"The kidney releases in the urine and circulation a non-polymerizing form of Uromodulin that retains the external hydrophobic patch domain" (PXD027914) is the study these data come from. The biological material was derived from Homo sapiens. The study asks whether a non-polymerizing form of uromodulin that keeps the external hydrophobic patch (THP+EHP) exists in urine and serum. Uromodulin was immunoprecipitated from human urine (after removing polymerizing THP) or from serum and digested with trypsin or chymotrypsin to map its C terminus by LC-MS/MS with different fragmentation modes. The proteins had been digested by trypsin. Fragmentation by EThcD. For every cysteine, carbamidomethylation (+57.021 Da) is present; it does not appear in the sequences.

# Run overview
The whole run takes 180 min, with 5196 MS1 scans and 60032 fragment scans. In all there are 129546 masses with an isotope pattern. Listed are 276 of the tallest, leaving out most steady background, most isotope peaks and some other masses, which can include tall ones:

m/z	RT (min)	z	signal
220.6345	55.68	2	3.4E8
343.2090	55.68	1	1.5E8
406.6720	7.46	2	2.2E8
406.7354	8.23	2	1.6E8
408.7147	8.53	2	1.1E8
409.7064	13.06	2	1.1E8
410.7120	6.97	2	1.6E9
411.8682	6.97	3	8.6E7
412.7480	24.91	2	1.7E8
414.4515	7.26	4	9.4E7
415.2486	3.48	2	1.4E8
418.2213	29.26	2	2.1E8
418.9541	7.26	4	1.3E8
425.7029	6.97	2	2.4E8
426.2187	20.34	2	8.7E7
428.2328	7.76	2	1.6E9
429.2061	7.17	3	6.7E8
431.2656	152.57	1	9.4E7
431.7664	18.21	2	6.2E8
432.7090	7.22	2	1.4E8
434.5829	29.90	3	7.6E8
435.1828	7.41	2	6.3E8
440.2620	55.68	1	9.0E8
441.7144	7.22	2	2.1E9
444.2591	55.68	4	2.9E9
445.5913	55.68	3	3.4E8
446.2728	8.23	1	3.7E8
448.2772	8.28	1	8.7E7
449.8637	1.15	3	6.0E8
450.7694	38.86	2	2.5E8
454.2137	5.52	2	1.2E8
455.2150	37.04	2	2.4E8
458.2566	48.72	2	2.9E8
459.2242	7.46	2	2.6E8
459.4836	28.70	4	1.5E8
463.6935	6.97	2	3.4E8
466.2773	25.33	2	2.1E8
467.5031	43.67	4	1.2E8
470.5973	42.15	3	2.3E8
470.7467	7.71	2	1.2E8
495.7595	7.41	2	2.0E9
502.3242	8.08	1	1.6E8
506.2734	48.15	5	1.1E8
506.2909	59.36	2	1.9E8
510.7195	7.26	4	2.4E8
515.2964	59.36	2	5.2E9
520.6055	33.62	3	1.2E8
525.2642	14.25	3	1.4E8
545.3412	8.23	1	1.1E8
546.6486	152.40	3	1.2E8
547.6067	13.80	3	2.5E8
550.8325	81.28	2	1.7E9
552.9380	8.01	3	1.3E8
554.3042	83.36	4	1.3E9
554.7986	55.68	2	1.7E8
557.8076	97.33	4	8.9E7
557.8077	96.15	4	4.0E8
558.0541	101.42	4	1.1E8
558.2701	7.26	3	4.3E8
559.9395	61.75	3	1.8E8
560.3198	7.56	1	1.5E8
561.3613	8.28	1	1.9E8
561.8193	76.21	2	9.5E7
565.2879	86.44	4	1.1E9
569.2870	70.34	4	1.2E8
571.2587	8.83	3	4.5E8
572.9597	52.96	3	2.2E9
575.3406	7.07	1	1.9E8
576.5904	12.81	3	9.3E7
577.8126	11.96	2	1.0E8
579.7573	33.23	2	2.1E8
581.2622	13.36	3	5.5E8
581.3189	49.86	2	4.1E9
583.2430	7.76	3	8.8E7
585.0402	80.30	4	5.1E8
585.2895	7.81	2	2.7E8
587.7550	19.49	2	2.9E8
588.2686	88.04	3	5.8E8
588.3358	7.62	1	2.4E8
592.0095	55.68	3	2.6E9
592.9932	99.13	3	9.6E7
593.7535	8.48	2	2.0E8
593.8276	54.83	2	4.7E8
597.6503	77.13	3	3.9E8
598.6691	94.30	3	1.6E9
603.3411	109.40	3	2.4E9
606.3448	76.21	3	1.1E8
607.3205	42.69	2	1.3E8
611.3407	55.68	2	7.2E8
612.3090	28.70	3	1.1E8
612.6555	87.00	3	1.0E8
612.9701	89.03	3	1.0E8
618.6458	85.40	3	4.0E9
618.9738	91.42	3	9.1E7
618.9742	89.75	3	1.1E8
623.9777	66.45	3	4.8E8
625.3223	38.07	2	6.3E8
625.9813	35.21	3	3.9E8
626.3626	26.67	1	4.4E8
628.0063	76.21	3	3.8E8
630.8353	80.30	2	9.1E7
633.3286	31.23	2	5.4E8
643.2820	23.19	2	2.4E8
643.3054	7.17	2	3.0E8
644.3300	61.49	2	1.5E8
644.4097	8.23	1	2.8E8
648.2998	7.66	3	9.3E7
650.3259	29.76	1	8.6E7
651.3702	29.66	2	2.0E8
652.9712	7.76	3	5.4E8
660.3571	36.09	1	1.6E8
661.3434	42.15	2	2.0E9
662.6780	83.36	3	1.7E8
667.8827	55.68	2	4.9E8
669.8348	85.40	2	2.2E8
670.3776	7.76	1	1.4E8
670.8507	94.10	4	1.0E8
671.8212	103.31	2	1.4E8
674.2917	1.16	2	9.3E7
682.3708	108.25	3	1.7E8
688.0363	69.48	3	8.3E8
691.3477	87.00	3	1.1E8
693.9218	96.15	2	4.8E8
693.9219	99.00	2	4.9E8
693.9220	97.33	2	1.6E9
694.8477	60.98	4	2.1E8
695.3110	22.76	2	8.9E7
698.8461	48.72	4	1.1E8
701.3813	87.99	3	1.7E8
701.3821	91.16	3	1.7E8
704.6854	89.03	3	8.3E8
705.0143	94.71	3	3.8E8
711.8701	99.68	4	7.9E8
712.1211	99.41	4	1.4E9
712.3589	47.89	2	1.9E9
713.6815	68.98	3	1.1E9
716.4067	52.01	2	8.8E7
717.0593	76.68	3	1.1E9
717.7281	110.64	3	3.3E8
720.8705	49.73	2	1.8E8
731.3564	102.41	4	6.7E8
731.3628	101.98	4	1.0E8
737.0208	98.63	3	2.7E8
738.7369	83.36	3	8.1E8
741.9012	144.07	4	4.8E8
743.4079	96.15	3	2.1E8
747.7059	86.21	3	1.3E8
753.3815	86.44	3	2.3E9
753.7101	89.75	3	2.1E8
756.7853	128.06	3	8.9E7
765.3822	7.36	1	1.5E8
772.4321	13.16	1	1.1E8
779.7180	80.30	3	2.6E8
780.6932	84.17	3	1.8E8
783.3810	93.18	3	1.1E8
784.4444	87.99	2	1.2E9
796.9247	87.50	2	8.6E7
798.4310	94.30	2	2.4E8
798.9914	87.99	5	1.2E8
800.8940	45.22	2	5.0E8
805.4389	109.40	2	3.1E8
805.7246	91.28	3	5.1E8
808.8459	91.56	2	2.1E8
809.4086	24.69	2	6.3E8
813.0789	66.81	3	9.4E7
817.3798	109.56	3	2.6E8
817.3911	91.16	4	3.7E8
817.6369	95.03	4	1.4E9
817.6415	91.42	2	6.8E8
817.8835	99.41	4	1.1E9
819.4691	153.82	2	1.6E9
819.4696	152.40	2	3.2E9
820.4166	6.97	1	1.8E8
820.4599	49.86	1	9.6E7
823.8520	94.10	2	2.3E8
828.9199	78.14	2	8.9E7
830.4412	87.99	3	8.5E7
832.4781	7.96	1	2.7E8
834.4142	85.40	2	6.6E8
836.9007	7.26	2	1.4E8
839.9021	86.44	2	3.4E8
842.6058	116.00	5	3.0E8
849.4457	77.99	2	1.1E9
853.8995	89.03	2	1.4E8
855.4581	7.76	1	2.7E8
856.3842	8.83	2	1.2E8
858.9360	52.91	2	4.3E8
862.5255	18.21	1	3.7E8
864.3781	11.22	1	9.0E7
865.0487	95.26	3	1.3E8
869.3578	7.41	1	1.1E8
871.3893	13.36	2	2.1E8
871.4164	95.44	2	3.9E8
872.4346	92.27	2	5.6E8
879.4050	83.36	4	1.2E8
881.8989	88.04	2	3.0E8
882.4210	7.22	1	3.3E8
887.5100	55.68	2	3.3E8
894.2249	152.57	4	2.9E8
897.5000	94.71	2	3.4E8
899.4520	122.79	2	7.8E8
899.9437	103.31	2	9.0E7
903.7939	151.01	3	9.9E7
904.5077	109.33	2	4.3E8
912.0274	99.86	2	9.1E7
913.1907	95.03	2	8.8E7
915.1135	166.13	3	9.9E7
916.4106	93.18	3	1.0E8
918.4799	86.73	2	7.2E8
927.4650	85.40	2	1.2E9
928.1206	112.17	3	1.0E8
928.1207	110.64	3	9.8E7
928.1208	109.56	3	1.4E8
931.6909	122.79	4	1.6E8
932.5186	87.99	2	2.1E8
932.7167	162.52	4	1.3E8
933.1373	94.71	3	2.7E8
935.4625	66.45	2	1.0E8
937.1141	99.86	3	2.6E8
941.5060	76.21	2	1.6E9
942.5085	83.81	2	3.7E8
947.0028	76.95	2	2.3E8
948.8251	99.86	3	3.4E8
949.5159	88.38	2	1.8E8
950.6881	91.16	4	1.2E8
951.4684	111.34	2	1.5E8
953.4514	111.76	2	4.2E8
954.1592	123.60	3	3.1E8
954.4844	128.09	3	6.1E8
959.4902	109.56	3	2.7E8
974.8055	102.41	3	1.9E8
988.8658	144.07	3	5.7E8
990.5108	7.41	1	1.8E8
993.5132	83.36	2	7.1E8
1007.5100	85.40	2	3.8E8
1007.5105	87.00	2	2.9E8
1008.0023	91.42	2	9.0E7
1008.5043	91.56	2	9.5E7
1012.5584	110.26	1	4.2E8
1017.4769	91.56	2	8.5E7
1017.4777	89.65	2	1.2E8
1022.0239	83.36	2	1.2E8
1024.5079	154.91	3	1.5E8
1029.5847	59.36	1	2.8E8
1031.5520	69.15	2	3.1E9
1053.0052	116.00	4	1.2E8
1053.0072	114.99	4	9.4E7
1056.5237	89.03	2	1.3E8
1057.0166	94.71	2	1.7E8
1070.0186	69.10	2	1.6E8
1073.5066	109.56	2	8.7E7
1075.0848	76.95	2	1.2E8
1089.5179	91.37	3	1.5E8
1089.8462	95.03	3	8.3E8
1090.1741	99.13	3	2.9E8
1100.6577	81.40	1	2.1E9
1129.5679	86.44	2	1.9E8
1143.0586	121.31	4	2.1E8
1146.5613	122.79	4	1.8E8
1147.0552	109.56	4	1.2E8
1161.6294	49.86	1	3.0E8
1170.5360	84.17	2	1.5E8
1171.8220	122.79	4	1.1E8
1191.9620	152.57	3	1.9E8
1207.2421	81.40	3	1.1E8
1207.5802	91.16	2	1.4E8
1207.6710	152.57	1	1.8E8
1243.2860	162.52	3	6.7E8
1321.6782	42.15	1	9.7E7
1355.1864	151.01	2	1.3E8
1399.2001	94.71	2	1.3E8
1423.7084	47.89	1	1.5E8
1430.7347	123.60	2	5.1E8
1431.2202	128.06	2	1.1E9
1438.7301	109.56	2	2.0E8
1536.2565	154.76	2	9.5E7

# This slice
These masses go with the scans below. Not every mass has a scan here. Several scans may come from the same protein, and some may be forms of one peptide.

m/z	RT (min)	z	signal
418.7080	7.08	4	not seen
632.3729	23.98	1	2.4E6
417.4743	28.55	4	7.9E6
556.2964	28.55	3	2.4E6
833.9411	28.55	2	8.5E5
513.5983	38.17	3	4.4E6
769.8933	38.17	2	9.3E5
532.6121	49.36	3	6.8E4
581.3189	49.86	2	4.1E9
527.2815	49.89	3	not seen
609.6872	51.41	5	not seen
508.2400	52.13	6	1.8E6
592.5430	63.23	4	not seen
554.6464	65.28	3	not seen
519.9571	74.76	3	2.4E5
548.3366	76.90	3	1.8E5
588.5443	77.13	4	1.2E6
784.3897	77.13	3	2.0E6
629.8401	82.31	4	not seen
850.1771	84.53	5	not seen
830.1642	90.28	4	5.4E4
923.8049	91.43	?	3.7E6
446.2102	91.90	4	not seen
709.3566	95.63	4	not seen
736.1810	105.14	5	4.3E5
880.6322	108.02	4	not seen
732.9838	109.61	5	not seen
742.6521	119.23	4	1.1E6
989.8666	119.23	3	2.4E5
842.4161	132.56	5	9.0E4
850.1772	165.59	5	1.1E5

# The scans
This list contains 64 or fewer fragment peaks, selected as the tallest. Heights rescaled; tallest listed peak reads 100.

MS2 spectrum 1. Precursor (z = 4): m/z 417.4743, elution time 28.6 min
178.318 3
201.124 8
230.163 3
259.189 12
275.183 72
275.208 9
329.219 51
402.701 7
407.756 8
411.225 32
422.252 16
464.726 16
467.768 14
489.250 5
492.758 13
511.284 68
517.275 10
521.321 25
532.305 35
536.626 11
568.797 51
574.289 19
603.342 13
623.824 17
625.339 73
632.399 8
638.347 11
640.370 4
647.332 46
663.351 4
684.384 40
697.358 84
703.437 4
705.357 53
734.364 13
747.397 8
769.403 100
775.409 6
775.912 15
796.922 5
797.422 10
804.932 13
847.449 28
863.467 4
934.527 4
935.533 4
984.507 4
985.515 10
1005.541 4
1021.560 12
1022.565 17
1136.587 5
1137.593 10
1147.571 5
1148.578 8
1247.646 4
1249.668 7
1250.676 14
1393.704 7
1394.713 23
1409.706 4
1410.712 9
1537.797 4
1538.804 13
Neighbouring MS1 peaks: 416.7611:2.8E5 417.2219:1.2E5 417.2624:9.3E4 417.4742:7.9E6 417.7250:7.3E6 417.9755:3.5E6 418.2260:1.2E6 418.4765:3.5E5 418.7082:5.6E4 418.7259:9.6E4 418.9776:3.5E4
Peak labels:
  275.21 y_2
  663.35 y_5
  863.47 y_7
  259.19 z_2
  532.31 z_4
  647.33 z_5
  734.36 z_6
  847.45 z_7
  984.51 z_8
  492.76 z_8²⁺
  1147.57 z_9
  574.29 z_9²⁺
  623.82 z_10²⁺
  1393.70 z_11
  697.36 z_11²⁺
  775.41 z_12²⁺
  517.28 z_12³⁺
  275.18 c_2
  422.25 c_3
  521.32 c_4
  684.38 c_5
  411.23 c_6²⁺
  934.53 c_7
  467.77 c_7²⁺
  1021.56 c_8
  511.28 c_8²⁺
  1136.59 c_9
  568.80 c_9²⁺
  1249.67 c_10
  625.34 c_10²⁺
  1537.80 c_12
  769.40 c_12²⁺
  985.52 z_8+H
  1148.58 z_9+H
  1247.65 z_10+H
  1394.71 z_11+H
  230.16 a_2
  201.12 internal-LS
  935.53 c_7 iso1
First choice: TRFVYHLSDLCKK
Assignment confidence: 99%
From: Immunoglobulin J chain (JCHAIN, P01591)

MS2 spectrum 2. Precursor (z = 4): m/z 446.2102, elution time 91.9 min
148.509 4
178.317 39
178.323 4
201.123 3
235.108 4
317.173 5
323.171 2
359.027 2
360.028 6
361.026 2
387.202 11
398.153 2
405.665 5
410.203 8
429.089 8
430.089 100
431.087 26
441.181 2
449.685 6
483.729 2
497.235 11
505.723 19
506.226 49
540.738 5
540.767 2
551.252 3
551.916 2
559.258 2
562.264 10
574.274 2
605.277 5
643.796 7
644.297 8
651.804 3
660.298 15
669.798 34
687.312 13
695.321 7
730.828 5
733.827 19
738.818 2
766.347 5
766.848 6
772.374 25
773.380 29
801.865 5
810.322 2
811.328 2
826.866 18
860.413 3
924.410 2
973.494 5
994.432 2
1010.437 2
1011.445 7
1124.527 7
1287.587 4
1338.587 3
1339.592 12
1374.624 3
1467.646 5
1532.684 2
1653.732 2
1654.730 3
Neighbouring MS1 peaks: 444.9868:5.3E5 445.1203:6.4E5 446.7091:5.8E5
Peak labels:
  317.17 z_2
  574.27 z_4
  1287.59 z_11
  644.30 z_11²⁺
  1374.62 z_12
  540.77 c_10²⁺
  605.28 c_11²⁺
  1338.59 c_12
  669.80 c_12²⁺
  733.83 c_13²⁺
  826.87 c_14²⁺
  643.80 y_11-NH3²⁺
  687.31 y_12-NH3²⁺
  766.35 b_7-H2O
First choice: LYDSAFSAAHEEQWK
Assignment confidence: 95%
From: Protein fantom (RPGRIP1L, Q68CZ1)

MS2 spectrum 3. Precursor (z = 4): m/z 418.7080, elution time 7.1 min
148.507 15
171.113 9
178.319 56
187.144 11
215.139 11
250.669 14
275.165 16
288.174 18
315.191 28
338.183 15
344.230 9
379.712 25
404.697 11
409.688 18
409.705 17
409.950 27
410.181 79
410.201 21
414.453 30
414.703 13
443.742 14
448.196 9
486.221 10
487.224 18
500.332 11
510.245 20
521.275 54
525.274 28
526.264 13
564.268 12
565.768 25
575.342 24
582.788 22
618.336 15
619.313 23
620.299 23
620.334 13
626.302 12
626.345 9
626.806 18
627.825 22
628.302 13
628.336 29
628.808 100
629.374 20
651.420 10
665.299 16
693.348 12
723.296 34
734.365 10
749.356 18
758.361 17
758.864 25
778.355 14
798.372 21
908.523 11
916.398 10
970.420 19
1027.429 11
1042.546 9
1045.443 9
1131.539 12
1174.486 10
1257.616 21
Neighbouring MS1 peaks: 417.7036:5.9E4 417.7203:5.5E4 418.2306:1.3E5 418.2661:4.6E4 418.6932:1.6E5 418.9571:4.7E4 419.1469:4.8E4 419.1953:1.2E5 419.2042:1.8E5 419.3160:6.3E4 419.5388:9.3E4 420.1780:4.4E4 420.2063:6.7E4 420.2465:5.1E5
Peak labels:
  338.18 y_2
  526.26 y_4
  510.25 z_4
  665.30 z_10²⁺
  749.36 b_12²⁺
  344.23 c_3
  500.33 c_4
  250.67 c_4²⁺
  629.37 c_5
  315.19 c_5²⁺
  379.71 c_6²⁺
  443.74 c_7²⁺
  525.27 c_8²⁺
  414.45 precursor-NH3⁴⁺
  414.70 precursor-NH3⁴⁺ iso1
First choice: TKPREEQYNSTYR
Assignment confidence: 99%
From: Immunoglobulin gamma-1 heavy chain (P0DOX5) (or a close relative)

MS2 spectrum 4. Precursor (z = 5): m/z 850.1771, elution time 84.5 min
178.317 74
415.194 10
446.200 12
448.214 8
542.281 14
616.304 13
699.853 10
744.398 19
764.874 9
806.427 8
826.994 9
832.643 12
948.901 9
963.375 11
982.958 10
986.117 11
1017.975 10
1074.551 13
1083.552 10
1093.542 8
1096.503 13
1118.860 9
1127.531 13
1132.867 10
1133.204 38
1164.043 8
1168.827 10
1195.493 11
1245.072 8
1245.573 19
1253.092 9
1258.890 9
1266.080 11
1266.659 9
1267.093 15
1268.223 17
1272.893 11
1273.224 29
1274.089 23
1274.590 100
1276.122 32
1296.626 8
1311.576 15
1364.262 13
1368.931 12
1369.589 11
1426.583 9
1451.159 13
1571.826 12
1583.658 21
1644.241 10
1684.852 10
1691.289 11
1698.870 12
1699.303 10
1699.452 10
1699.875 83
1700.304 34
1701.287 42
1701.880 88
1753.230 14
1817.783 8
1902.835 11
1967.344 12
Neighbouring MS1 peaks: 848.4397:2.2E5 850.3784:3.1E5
Peak labels:
  448.21 y_4
  1273.22 y_35³⁺
  699.85 c_13²⁺
  1272.89 c_35³⁺
  1253.09 b_24-NH3²⁺
First choice: EENGAVKTHTNISESHPNATFSAVGEASICEDDDWSGER
Assignment confidence: 60%
From: Immunoglobulin mu heavy chain (P0DOX6), if the peptide is right

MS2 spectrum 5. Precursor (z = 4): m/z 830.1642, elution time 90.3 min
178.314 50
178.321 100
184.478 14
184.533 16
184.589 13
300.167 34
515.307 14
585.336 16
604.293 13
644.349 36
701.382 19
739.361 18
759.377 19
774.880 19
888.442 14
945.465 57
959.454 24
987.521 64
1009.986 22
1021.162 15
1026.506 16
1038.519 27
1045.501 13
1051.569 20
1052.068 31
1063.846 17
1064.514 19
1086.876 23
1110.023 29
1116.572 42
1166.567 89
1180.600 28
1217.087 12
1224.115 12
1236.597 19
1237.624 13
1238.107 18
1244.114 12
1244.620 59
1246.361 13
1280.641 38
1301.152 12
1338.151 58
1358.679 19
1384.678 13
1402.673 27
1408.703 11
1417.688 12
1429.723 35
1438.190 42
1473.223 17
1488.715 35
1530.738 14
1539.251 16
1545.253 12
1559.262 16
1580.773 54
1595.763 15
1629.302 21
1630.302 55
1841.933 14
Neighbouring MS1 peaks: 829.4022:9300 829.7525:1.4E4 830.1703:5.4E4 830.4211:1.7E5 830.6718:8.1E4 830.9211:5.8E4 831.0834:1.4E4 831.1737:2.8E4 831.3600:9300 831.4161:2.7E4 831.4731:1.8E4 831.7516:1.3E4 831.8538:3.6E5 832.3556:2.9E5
Peak labels:
  515.31 z_5
  644.35 z_6
  759.38 z_7
  959.45 z_9
  739.36 z_13²⁺
  774.88 z_14²⁺
  888.44 z_16²⁺
  945.47 z_17²⁺
  1009.99 z_18²⁺
  1045.50 z_19²⁺
  1110.02 z_20²⁺
  1166.57 z_21²⁺
  1244.62 z_22²⁺
  1301.15 z_23²⁺
  1408.70 z_25²⁺
  1473.22 z_26²⁺
  1530.74 z_27²⁺
  1236.60 b_21²⁺
  604.29 c_5
  987.52 c_8
  1429.72 c_12
  1841.93 c_16
  1038.52 c_18²⁺
  1116.57 c_19²⁺
  1180.60 c_20²⁺
  1280.64 c_22²⁺
  1338.15 c_23²⁺
  1402.67 c_24²⁺
  1438.19 c_25²⁺
  1488.72 c_26²⁺
  1545.25 c_27²⁺
  1580.77 c_28²⁺
  1244.11 y_22-NH3²⁺
First choice: LQDETNLRLEAENNLAAYRQEADEATLAR
Assignment confidence: 99%
From: Glial fibrillary acidic protein (GFAP, P14136)

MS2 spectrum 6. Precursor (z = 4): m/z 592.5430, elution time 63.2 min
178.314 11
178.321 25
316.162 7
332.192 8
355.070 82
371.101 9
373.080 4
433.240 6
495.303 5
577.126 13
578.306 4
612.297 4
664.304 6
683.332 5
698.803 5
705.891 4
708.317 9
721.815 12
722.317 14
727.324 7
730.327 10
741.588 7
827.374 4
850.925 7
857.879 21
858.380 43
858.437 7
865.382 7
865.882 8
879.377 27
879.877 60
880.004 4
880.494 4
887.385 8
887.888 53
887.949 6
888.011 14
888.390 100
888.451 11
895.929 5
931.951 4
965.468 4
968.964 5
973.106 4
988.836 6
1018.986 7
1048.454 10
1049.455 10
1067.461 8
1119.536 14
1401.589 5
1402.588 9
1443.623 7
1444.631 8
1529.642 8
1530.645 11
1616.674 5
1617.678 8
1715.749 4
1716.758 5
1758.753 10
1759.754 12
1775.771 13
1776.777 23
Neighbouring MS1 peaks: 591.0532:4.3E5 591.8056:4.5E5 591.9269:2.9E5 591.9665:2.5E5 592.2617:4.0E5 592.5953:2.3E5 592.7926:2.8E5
Peak labels:
  705.89 y_13²⁺
  578.31 z_5
  1018.99 z_18²⁺
  332.19 c_3
  433.24 c_4
  827.37 c_7
  698.80 c_12²⁺
  895.93 c_16²⁺
  1119.54 c_20²⁺
First choice: KGETFSCM(ox)VGHEALPLAFTQK
Assignment confidence: 90%
From: Immunoglobulin alpha-2 heavy chain (P0DOX2) (or a close relative)

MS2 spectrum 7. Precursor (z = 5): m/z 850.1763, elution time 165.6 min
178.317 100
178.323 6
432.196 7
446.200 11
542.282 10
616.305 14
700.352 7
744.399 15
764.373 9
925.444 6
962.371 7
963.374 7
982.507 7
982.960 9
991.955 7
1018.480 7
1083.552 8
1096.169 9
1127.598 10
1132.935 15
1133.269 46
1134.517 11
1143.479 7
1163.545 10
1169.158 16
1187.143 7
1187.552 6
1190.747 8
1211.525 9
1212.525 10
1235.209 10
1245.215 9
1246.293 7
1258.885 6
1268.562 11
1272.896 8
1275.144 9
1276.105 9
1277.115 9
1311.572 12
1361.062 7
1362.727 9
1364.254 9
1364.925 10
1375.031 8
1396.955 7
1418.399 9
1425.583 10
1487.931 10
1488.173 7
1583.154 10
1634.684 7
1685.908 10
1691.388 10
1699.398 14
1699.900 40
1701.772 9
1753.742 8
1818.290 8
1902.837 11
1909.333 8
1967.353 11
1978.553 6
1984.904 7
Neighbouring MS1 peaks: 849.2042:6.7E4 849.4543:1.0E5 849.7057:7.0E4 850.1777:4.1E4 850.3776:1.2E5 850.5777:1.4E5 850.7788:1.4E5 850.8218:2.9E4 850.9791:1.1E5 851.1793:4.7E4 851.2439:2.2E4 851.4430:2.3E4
Peak labels:
  1909.33 y_35²⁺
  432.20 z_4
  1143.48 z_21²⁺
  1361.06 z_25²⁺
  1425.58 z_26²⁺
  764.37 c_14²⁺
  1272.90 c_35³⁺
  1163.55 b_11-H2O
First choice: EENGAVKTHTNISESHPNATFSAVGEASICEDDDWSGER
Assignment confidence: 60%
From: Immunoglobulin mu heavy chain (P0DOX6), if the peptide is right

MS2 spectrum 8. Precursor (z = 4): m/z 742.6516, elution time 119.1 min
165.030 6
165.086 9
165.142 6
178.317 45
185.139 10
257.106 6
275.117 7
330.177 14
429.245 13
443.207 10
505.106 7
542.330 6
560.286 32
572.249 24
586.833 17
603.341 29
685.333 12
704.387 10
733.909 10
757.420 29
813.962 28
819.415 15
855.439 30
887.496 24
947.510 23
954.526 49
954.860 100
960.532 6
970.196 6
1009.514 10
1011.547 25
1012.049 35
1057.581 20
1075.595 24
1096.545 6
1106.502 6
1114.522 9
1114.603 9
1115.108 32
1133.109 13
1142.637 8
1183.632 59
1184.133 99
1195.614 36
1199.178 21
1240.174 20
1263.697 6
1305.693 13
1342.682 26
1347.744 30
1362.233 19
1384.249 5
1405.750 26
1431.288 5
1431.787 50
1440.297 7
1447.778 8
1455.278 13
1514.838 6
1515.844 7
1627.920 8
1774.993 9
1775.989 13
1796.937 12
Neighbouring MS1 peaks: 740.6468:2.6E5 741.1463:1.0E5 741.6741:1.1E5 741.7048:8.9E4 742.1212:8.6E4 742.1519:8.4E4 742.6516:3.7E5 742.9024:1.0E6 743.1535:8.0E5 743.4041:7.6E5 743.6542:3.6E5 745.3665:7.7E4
Peak labels:
  429.25 y_11³⁺
  603.34 z_5
  704.39 z_6
  819.42 z_7
  947.51 z_8
  586.83 z_10²⁺
  757.42 z_13²⁺
  813.96 z_14²⁺
  887.50 z_15²⁺
  1057.58 z_19²⁺
  1142.64 z_21²⁺
  1199.18 z_22²⁺
  1263.70 z_23²⁺
  1347.74 z_25²⁺
  275.12 c_2
  443.21 c_4
  572.25 c_5
  685.33 c_6
  855.44 c_8
  1009.51 c_10
  1096.55 c_11
  1195.61 c_12
  1342.68 c_13
  1796.94 c_17
  1011.55 c_19²⁺
  1075.60 c_20²⁺
  1133.11 c_21²⁺
  1183.63 c_22²⁺
  1240.17 c_23²⁺
  1305.69 c_24²⁺
  1362.23 c_25²⁺
  1405.75 c_26²⁺
  1514.84 z_13+H
  1627.92 z_14+H
  1774.99 z_15+H
  1012.05 c_19²⁺ iso1
  1184.13 c_22²⁺ iso1
  1515.84 z_13+H iso1
  1775.99 z_15+H iso1
First choice: CPAPELLGGPSVFLFPPKPKDTLMISR
Assignment confidence: 99%
From: Immunoglobulin gamma-1 heavy chain (P0DOX5) (or a close relative)

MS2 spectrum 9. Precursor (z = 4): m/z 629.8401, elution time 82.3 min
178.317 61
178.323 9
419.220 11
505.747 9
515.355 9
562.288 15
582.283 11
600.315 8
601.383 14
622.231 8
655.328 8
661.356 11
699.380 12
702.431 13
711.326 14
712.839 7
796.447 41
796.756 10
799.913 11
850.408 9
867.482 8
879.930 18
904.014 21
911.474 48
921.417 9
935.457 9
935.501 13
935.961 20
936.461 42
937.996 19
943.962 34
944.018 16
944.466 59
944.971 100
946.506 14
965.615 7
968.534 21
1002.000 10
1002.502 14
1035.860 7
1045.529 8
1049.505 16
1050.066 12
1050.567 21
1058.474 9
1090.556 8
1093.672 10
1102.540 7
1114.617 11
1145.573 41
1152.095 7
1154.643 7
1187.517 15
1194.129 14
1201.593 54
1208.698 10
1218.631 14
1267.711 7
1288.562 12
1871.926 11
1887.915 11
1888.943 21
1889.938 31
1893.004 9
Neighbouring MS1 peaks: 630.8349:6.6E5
Peak labels:
  419.22 z_3
  582.28 z_4
  711.33 z_5
  505.75 z_8²⁺
  562.29 z_9²⁺
  655.33 z_10²⁺
  712.84 z_11²⁺
  1002.00 z_16²⁺
  515.36 c_5
  965.62 c_9
  1093.67 c_10
  1208.70 c_11
  904.01 c_16²⁺
  968.53 c_17²⁺
  1050.07 c_18²⁺
  1194.13 c_20²⁺
  1002.50 z_16²⁺ iso1
  1050.57 c_18²⁺ iso1
First choice: VVSVLTVLHQDWLNGKEYKCK
Assignment confidence: 99%
From: Immunoglobulin gamma-1 heavy chain (P0DOX5) (or a close relative)
Another precursor seems to contribute: VAYDLVYYVR [z=2] - y_4 600.32, b_6 661.36, y_5 699.38, y_8 1090.56

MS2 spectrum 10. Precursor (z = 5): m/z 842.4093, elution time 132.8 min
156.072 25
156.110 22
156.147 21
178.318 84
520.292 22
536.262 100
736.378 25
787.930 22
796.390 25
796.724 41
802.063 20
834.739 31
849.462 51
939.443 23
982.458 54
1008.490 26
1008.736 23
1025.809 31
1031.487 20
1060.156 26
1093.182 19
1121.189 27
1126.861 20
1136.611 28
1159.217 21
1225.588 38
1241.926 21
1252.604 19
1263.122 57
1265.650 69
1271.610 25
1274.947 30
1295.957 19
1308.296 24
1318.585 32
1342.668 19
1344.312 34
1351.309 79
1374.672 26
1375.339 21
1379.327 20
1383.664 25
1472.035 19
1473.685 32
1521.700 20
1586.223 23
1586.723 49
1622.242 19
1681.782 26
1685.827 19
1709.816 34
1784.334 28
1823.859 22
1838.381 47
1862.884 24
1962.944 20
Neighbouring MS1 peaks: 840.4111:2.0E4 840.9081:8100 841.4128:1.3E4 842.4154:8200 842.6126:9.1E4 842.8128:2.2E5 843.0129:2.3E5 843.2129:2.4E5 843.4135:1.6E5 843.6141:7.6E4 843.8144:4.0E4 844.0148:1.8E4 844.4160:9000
Peak labels:
  520.29 z_9²⁺
  787.93 z_14²⁺
  536.26 c_4
  736.38 c_6
  849.46 c_7
  1136.61 c_10
  1265.65 c_11
  1709.82 c_14
  1823.86 c_15
First choice: YFAHSILTVSEEEWNTGQTYTCVVAHEALPNRVTER
Assignment confidence: 90%
From: Immunoglobulin mu heavy chain (P0DOX6)

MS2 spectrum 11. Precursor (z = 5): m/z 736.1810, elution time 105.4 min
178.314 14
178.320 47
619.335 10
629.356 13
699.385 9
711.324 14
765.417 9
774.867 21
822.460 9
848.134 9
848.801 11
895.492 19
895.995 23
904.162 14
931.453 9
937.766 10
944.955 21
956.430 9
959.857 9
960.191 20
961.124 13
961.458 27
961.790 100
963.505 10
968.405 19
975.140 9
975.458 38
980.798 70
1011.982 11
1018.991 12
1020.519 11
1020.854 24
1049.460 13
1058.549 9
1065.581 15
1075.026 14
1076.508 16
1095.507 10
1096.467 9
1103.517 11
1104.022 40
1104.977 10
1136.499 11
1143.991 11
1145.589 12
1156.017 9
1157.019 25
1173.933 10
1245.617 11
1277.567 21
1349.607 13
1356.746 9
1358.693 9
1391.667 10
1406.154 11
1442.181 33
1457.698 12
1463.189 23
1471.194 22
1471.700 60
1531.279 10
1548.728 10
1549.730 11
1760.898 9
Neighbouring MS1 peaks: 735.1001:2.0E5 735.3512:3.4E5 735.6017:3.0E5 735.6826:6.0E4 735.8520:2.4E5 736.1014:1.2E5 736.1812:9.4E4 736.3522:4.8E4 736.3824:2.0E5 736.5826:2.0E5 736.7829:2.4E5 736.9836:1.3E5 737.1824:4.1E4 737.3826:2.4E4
Peak labels:
  619.34 z_5
  963.51 z_8
  765.42 z_13²⁺
  895.49 z_15²⁺
  1065.58 z_19²⁺
  848.13 z_23³⁺
  904.16 z_25³⁺
  711.32 c_6
  968.41 c_8
  1136.50 c_10
  1548.73 c_14
  774.87 c_14²⁺
  944.96 c_18²⁺
  1075.03 c_20²⁺
  1245.62 c_23²⁺
  1020.52 c_28³⁺
  1173.93 c_32³⁺
  896.00 z_15²⁺ iso1
  1020.85 c_28³⁺ iso1
  1549.73 c_14 iso1
First choice: THTCPPCPAPELLGGPSVFLFPPKPKDTLM(ox)ISR
Assignment confidence: 90%
From: Immunoglobulin gamma-1 heavy chain (P0DOX5) (or a close relative)

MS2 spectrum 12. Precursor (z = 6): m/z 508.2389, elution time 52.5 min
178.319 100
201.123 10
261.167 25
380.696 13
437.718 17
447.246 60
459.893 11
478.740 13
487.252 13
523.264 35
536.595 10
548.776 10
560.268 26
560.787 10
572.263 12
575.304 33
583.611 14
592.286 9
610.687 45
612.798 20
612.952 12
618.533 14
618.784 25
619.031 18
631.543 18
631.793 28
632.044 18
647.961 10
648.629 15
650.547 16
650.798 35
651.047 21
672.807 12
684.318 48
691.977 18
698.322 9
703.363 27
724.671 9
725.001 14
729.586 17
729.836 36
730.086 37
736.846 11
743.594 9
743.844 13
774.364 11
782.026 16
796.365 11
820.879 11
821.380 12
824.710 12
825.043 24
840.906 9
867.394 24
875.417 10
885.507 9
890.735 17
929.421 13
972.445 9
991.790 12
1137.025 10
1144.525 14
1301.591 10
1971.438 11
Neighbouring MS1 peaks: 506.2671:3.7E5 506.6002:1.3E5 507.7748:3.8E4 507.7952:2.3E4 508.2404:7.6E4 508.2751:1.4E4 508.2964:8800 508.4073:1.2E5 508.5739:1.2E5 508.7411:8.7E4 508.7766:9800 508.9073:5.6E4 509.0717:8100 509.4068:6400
Peak labels:
  459.89 y_11³⁺
  536.60 y_13³⁺
  647.96 y_16³⁺
  523.26 z_4
  774.36 z_6
  612.80 z_10²⁺
  560.27 z_14³⁺
  724.67 z_18³⁺
  478.74 b_8²⁺
  261.17 c_2
  447.25 c_3
  575.30 c_4
  703.36 c_5
  380.70 c_6²⁺
  437.72 c_7²⁺
  487.25 c_8²⁺
  560.79 c_9²⁺
  684.32 c_11²⁺
  972.45 c_24³⁺
  725.00 z_18³⁺ iso1
First choice: SRWQQGNVFSCSVMHEALHNHYTQK
Assignment confidence: 99%
From: Immunoglobulin gamma-1 heavy chain (P0DOX5) (or a close relative)

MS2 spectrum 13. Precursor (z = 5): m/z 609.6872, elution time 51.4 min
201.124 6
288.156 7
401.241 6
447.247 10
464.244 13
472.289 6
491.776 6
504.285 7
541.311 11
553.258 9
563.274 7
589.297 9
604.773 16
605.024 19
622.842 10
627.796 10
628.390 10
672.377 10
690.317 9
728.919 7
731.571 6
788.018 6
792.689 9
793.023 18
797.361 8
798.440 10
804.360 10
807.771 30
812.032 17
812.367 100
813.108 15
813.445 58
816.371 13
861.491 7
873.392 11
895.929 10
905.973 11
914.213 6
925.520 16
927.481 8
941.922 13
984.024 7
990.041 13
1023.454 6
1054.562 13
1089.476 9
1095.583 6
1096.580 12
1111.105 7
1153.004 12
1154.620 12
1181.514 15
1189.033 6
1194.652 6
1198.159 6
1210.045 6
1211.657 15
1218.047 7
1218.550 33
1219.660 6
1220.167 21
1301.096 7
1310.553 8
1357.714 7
Peak labels:
  447.25 c_3
  288.16 c_4²⁺
First choice: SRWQQGNVFSCSVMHEALHNHYTQK
Assignment confidence: 60%
From: Immunoglobulin gamma-1 heavy chain (P0DOX5) (or a close relative), if the peptide is right

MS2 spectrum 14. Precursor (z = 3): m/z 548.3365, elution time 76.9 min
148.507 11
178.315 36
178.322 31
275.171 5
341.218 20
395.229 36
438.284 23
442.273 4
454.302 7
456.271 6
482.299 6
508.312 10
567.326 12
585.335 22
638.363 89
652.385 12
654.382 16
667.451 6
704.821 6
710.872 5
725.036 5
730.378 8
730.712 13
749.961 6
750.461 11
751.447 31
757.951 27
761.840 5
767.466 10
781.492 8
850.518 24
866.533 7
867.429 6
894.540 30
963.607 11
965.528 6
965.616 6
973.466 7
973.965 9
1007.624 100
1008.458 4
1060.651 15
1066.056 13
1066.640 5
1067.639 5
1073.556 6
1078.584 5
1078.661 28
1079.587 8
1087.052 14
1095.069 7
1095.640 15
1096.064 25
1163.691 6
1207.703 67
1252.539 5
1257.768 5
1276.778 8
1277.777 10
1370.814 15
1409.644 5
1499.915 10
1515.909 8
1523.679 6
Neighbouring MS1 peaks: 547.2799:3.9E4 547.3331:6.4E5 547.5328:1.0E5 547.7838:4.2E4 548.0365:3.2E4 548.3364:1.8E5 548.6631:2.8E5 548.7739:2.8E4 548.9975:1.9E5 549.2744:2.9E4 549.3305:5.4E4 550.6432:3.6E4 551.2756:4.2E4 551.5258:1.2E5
Peak labels:
  341.22 y_3
  454.30 y_4
  654.38 y_6
  767.47 y_7
  866.53 y_8
  482.30 y_9²⁺
  438.28 z_4
  638.36 z_6
  751.45 z_7
  850.52 z_8
  1370.81 z_13
  749.96 z_14²⁺
  567.33 b_5
  1060.65 b_10
  1499.92 z_14+H
First choice: QKNVPLPVIAELPPK
Assignment confidence: 99%
From: Immunoglobulin mu heavy chain (P0DOX6)

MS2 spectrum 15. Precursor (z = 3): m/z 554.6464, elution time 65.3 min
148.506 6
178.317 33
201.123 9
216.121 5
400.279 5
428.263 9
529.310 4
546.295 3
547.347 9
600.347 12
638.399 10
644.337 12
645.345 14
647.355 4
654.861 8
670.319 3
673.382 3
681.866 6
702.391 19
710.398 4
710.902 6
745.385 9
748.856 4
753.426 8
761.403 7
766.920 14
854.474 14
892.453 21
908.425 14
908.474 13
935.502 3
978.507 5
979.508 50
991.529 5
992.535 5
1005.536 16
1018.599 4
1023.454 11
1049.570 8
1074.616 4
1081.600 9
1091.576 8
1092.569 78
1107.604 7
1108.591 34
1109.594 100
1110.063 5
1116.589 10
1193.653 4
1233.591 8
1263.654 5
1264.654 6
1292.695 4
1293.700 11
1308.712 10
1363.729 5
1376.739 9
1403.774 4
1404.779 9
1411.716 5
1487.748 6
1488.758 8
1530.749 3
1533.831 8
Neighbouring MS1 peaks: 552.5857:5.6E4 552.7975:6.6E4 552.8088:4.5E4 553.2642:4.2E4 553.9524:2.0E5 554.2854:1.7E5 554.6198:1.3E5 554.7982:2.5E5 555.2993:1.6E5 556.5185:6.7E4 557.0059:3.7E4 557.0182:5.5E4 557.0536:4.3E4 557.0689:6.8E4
Peak labels:
  710.40 y_11²⁺
  400.28 z_3
  547.35 z_4
  1074.62 z_8
  1403.77 z_11
  702.39 z_11²⁺
  1116.59 c_9
  1263.65 c_10
  1376.74 c_11
  766.92 c_12²⁺
  1404.78 z_11+H
  1533.83 z_12+H
  710.90 y_11²⁺ iso1
  1264.65 c_10 iso1
First choice: IESLEEEIRFLRK
Assignment confidence: 90%
From: Glial fibrillary acidic protein (GFAP, P14136)

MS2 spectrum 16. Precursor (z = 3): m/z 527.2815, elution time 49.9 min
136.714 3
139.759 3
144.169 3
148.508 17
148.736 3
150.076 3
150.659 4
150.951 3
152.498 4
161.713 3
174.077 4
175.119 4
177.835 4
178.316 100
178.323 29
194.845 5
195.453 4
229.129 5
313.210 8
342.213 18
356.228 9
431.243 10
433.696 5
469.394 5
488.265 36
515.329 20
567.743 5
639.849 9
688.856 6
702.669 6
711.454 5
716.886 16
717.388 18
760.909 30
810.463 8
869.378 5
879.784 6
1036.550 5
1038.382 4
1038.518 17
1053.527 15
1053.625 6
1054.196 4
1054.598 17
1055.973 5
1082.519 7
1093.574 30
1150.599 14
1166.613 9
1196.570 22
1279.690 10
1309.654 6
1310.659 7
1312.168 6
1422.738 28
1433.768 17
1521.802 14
Peak labels:
  175.12 y_1
  515.33 y_4
  711.45 y_6
  356.23 y_6²⁺
  1166.61 y_11
  810.46 z_7
  1093.57 z_10
  1150.60 z_11
  639.85 z_12²⁺
  716.89 z_14²⁺
  869.38 b_9
  431.24 c_4
  488.27 c_5
  1082.52 c_11
  1196.57 c_12
  1309.65 c_13
  1422.74 c_14
  1279.69 z_12+H
  1433.77 z_14+H
  717.39 z_14²⁺ iso1
  1310.66 c_13 iso1
First choice: MGPKGEPGDPVNLLR
Assignment confidence: 99%
From: Ficolin-3 (FCN3, O75636)

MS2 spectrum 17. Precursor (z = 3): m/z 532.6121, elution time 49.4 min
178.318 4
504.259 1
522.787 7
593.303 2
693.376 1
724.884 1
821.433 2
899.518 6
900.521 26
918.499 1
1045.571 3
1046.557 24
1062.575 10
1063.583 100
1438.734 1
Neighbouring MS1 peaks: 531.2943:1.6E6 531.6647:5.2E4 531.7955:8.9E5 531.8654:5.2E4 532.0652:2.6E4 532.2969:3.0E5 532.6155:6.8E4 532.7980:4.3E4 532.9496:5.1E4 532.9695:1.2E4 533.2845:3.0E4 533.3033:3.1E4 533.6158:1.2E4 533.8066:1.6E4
Peak labels:
  724.88 y_14²⁺
  504.26 c_5
  1438.73 c_14
First choice: M(ox)GPKGEPGDPVNLLR
Assignment confidence: 60%
From: Ficolin-3 (FCN3, O75636), if the peptide is right

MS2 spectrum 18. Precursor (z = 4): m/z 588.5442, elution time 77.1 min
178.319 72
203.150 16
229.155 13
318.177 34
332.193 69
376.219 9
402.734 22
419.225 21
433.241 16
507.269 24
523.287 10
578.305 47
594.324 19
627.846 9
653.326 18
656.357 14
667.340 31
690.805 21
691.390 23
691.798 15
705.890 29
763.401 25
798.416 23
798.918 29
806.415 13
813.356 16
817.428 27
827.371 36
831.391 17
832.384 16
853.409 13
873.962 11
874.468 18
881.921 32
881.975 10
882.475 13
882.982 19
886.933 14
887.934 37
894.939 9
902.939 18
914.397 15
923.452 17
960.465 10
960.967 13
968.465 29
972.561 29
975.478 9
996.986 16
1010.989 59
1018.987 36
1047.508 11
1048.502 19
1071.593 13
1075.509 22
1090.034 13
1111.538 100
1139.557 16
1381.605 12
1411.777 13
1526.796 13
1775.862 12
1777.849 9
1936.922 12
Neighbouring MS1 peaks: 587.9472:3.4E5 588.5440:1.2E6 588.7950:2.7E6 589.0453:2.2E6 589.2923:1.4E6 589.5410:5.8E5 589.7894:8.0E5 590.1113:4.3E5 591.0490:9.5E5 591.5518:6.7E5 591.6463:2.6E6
Against scan 6, the neutral mass is about 16.00 Da lighter. Recurring here: that scan's c_3, c_4, c_7, y_13²⁺ and z_5. Shifted by that mass, divided by the ion's charge: scan 6's c_12²⁺ to 690.81, c_16²⁺ to 887.93, c_20²⁺ to 1111.54, z_18²⁺ to 1010.99.
Peak labels:
  376.22 y_3
  523.29 y_4
  594.32 y_5
  402.73 y_7²⁺
  627.85 y_11²⁺
  656.36 y_12²⁺
  705.89 y_13²⁺
  894.94 y_16²⁺
  507.27 z_4
  578.31 z_5
  691.39 z_6
  972.56 z_9
  763.40 z_14²⁺
  886.93 z_16²⁺
  960.47 z_17²⁺
  1010.99 z_18²⁺
  1075.51 z_19²⁺
  203.15 c_2
  332.19 c_3
  433.24 c_4
  667.34 c_6
  827.37 c_7
  690.81 c_12²⁺
  831.39 c_15²⁺
  887.93 c_16²⁺
  923.45 c_17²⁺
  996.99 c_18²⁺
  1047.51 c_19²⁺
  1111.54 c_20²⁺
  1526.80 z_14+H
  960.97 z_17²⁺ iso1
First choice: KGETFSCMVGHEALPLAFTQK
Assignment confidence: 99%
From: Immunoglobulin alpha-2 heavy chain (P0DOX2) (or a close relative)

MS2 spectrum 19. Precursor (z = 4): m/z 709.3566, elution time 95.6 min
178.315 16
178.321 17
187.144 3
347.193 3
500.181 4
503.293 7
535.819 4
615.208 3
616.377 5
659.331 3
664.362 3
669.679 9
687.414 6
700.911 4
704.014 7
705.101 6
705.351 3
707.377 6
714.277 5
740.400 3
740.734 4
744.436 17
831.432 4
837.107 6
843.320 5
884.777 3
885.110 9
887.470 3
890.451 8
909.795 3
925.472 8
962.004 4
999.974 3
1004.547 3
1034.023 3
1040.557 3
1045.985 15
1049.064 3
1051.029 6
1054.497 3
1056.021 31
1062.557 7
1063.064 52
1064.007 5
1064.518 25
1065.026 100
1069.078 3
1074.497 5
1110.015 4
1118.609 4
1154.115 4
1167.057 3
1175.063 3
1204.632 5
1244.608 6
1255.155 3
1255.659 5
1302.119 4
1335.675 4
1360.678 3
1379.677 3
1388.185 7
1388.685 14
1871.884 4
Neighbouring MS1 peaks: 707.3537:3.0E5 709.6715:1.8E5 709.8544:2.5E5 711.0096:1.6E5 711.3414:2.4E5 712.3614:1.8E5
Peak labels:
  500.18 y_4
  615.21 y_5
  1054.50 y_19²⁺
  1175.06 y_22²⁺
  1167.06 z_22²⁺
  740.73 b_21³⁺
  885.11 b_25³⁺
  347.19 c_3
  503.29 c_4
  616.38 c_5
  687.41 c_6
  744.44 c_7
  535.82 c_10²⁺
  1255.66 c_24²⁺
  1335.68 c_25²⁺
  1045.99 y_19-NH3²⁺
  1074.50 y_20-NH3²⁺
  1110.02 y_21-NH3²⁺
  1244.61 y_23-NH3²⁺
  1302.12 y_24-NH3²⁺
  187.14 a_2
First choice: TIDRLAGKPTHINVSVVM(ox)AEADGTCY
Assignment confidence: 90%
From: Immunoglobulin alpha-2 heavy chain (P0DOX2)

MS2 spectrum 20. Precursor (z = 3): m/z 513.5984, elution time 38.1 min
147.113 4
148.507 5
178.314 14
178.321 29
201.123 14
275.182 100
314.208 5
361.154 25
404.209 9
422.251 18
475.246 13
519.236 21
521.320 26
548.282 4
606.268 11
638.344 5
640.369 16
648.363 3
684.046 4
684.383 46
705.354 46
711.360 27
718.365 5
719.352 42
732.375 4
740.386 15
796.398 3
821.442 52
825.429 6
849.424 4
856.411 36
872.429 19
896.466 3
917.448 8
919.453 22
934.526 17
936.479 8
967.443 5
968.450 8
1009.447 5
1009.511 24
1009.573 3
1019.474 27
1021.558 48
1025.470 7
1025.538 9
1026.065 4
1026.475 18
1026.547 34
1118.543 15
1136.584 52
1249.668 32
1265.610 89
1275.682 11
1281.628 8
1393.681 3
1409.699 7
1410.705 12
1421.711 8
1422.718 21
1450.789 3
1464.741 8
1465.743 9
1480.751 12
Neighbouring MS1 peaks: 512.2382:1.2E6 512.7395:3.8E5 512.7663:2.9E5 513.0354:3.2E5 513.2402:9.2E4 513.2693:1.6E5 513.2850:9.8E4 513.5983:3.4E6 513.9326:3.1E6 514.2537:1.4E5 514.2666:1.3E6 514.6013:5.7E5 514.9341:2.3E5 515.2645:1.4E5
Relative to scan 1, the neutral mass is about 128.09 Da lighter. The peaks in common include scan 1's c_2, c_3, c_4, c_5, c_7, c_8, c_9 and c_10. Shifted by that mass, divided by the ion's charge: scan 1's c_12 to 1409.70 (c_11 here), c_12²⁺ to 705.35 (c_11²⁺ here), y_2 to 147.11 (y_1 here), z_4 to 404.21 (z_3 here), z_5 to 519.24 (z_4 here).
Peak labels:
  147.11 y_1
  872.43 y_7
  1281.63 y_10
  404.21 z_3
  519.24 z_4
  606.27 z_5
  719.35 z_6
  856.41 z_7
  1019.47 z_8
  1118.54 z_9
  1265.61 z_10
  1421.71 z_11
  711.36 z_11²⁺
  275.18 c_2
  422.25 c_3
  521.32 c_4
  684.38 c_5
  821.44 c_6
  934.53 c_7
  1021.56 c_8
  1136.58 c_9
  1249.67 c_10
  1409.70 c_11
  705.35 c_11²⁺
  1422.72 z_11+H
  201.12 internal-LS
  1410.71 c_11 iso1
First choice: TRFVYHLSDLCK
Assignment confidence: 99%
From: Immunoglobulin J chain (JCHAIN, P01591)

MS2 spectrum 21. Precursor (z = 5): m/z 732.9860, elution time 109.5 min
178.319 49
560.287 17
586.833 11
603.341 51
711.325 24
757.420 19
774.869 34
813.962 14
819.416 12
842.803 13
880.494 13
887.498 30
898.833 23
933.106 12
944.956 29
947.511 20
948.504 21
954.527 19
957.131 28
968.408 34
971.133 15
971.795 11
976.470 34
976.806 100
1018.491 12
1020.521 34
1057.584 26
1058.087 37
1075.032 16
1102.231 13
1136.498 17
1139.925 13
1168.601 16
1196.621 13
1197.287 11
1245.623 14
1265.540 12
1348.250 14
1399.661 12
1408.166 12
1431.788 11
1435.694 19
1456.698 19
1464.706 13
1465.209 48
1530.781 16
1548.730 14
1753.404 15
Against scan 11, the neutral mass is about 15.98 Da lighter. Shared peaks include scan 11's c_8, c_10, c_14, c_14²⁺, c_18²⁺, c_20²⁺, c_23²⁺ and c_28³⁺. Moved by the same mass, divided by the ion's charge: that scan's c_32³⁺ to 1168.60, z_8 to 947.51, z_13²⁺ to 757.42, z_15²⁺ to 887.50, z_19²⁺ to 1057.58.
Peak labels:
  880.49 y_24³⁺
  603.34 z_5
  819.42 z_7
  947.51 z_8
  586.83 z_10²⁺
  757.42 z_13²⁺
  813.96 z_14²⁺
  887.50 z_15²⁺
  1057.58 z_19²⁺
  842.80 z_23³⁺
  898.83 z_25³⁺
  711.33 c_6
  968.41 c_8
  1136.50 c_10
  1265.54 c_11
  1548.73 c_14
  774.87 c_14²⁺
  944.96 c_18²⁺
  1018.49 c_19²⁺
  1075.03 c_20²⁺
  1245.62 c_23²⁺
  948.50 c_26³⁺
  1020.52 c_28³⁺
  1168.60 c_32³⁺
  1058.09 z_19²⁺ iso1
First choice: THTCPPCPAPELLGGPSVFLFPPKPKDTLMISR
Assignment confidence: 90%
From: Immunoglobulin gamma-1 heavy chain (P0DOX5) (or a close relative)

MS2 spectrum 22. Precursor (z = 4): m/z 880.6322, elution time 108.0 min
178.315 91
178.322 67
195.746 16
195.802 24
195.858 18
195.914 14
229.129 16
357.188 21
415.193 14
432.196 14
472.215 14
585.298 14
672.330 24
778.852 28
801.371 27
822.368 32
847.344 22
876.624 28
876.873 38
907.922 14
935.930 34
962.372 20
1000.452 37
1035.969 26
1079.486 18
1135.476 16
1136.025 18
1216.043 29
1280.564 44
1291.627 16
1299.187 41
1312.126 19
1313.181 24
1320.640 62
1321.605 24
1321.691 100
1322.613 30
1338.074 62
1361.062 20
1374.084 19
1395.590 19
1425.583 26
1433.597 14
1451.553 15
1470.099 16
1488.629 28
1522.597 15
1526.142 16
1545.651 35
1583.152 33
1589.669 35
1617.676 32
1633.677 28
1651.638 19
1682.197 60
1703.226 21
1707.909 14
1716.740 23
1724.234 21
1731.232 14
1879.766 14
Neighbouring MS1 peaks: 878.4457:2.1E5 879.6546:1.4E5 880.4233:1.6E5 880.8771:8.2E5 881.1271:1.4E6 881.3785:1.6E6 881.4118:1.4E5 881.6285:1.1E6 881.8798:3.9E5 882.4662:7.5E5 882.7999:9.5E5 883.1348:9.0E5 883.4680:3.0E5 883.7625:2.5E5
Peak labels:
  1433.60 y_26²⁺
  432.20 z_4
  1879.77 z_17
  1361.06 z_25²⁺
  1425.58 z_26²⁺
  357.19 c_3
First choice: THTNISESHPNATFSAVGEASICEDDDWSGER
Assignment confidence: 60%
From: Immunoglobulin mu heavy chain (P0DOX6), if the peptide is right

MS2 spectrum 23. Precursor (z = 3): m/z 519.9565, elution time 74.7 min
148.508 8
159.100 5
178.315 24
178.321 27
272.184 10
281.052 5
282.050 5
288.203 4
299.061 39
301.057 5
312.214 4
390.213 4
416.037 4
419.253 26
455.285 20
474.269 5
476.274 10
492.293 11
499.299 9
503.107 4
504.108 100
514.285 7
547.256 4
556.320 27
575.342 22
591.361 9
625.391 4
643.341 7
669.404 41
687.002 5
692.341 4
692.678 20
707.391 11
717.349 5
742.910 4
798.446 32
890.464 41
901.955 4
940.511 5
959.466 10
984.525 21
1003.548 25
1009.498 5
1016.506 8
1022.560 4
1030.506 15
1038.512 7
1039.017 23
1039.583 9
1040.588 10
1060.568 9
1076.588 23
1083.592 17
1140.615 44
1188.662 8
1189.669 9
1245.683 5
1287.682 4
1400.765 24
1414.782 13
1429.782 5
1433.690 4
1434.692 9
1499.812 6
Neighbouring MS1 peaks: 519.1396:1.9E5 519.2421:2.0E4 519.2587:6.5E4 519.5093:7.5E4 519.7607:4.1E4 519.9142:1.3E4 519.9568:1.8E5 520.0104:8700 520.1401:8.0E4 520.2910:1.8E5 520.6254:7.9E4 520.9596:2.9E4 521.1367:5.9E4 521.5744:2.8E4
Peak labels:
  288.20 y_2
  492.29 y_4
  591.36 y_5
  1076.59 y_9
  1429.78 y_13
  159.10 z_1
  272.18 z_2
  419.25 z_3
  476.27 z_4
  575.34 z_5
  890.46 z_7
  1003.55 z_8
  1060.57 z_9
  1188.66 z_10
  1245.68 z_11
  707.39 z_13²⁺
  499.30 c_5
  556.32 c_6
  669.40 c_7
  798.45 c_8
  984.53 c_9
  1083.59 c_10
  1140.62 c_11
  1287.68 c_12
  1400.77 c_13
  1189.67 z_10+H
  1414.78 z_13+H
  514.29 precursor-NH3³⁺
First choice: QAPGKGLEWVGFIR
Assignment confidence: 99%
From: Immunoglobulin heavy variable 3-49 (IGHV3-49, A0A0A0MS15)

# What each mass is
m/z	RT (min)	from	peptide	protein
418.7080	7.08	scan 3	TKPREEQYNSTYR	Immunoglobulin gamma-1 heavy chain (P0DOX5) (or a close relative)
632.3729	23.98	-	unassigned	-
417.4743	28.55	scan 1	TRFVYHLSDLCKK	JCHAIN
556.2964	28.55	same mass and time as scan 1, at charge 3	TRFVYHLSDLCKK	JCHAIN
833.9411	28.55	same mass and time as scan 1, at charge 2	TRFVYHLSDLCKK	JCHAIN
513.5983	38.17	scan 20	TRFVYHLSDLCK	JCHAIN
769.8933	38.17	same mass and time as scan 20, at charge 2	TRFVYHLSDLCK	JCHAIN
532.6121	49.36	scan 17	M(ox)GPKGEPGDPVNLLR (uncertain)	FCN3, if the peptide is right
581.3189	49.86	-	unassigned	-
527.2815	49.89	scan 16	MGPKGEPGDPVNLLR	FCN3
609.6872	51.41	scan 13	SRWQQGNVFSCSVMHEALHNHYTQK (uncertain)	Immunoglobulin gamma-1 heavy chain (P0DOX5) (or a close relative), if the peptide is right
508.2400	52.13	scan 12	SRWQQGNVFSCSVMHEALHNHYTQK	Immunoglobulin gamma-1 heavy chain (P0DOX5) (or a close relative)
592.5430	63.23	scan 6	KGETFSCM(ox)VGHEALPLAFTQK	Immunoglobulin alpha-2 heavy chain (P0DOX2) (or a close relative)
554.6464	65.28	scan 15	IESLEEEIRFLRK	GFAP
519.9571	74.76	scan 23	QAPGKGLEWVGFIR	IGHV3-49
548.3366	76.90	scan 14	QKNVPLPVIAELPPK	Immunoglobulin mu heavy chain (P0DOX6)
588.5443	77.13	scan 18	KGETFSCMVGHEALPLAFTQK	Immunoglobulin alpha-2 heavy chain (P0DOX2) (or a close relative)
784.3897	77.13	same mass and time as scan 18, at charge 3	KGETFSCMVGHEALPLAFTQK	Immunoglobulin alpha-2 heavy chain (P0DOX2) (or a close relative)
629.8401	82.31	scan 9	VVSVLTVLHQDWLNGKEYKCK	Immunoglobulin gamma-1 heavy chain (P0DOX5) (or a close relative)
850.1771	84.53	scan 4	EENGAVKTHTNISESHPNATFSAVGEASICEDDDWSGER (uncertain)	Immunoglobulin mu heavy chain (P0DOX6), if the peptide is right
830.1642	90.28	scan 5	LQDETNLRLEAENNLAAYRQEADEATLAR	GFAP
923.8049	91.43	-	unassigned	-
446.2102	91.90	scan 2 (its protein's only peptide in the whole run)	LYDSAFSAAHEEQWK	RPGRIP1L (rests on one peptide)
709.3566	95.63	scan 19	TIDRLAGKPTHINVSVVM(ox)AEADGTCY	Immunoglobulin alpha-2 heavy chain (P0DOX2)
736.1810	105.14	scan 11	THTCPPCPAPELLGGPSVFLFPPKPKDTLM(ox)ISR	Immunoglobulin gamma-1 heavy chain (P0DOX5) (or a close relative)
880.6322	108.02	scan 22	THTNISESHPNATFSAVGEASICEDDDWSGER (uncertain)	Immunoglobulin mu heavy chain (P0DOX6), if the peptide is right
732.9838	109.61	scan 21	THTCPPCPAPELLGGPSVFLFPPKPKDTLMISR	Immunoglobulin gamma-1 heavy chain (P0DOX5) (or a close relative)
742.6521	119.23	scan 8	CPAPELLGGPSVFLFPPKPKDTLMISR	Immunoglobulin gamma-1 heavy chain (P0DOX5) (or a close relative)
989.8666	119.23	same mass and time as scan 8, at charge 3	CPAPELLGGPSVFLFPPKPKDTLMISR	Immunoglobulin gamma-1 heavy chain (P0DOX5) (or a close relative)
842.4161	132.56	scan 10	YFAHSILTVSEEEWNTGQTYTCVVAHEALPNRVTER	Immunoglobulin mu heavy chain (P0DOX6)
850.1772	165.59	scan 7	EENGAVKTHTNISESHPNATFSAVGEASICEDDDWSGER (uncertain)	Immunoglobulin mu heavy chain (P0DOX6), if the peptide is right

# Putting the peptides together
- Scans 1 and 20: 2 peptides of Immunoglobulin J chain (JCHAIN, P01591). These scans cover residues 81-93 of its 159 residues.
- Scans 3, 8, 9, 11, 12 and 21: 5 peptides of Immunoglobulin gamma-1 heavy chain (P0DOX5). These scans cover residues 225-257, 291-324 and 417-441 of its 449 residues. Each could also come from a close relative. Scan 13 may belong here too.
- Scans 5 and 15: 2 peptides of Glial fibrillary acidic protein (GFAP, P14136). These scans cover residues 155-183 and 190-202 of its 432 residues.
- Scans 6, 18 and 19: 2 peptides of Immunoglobulin alpha-2 heavy chain (P0DOX2). These scans cover residues 409-455 of its 455 residues. 1 of the peptides could also come from a close relative.
- Scans 10 and 14: 2 peptides of Immunoglobulin mu heavy chain (P0DOX6). These scans cover residues 223-237 and 515-550 of its 576 residues. Scans 4, 7 and 22 may belong here too.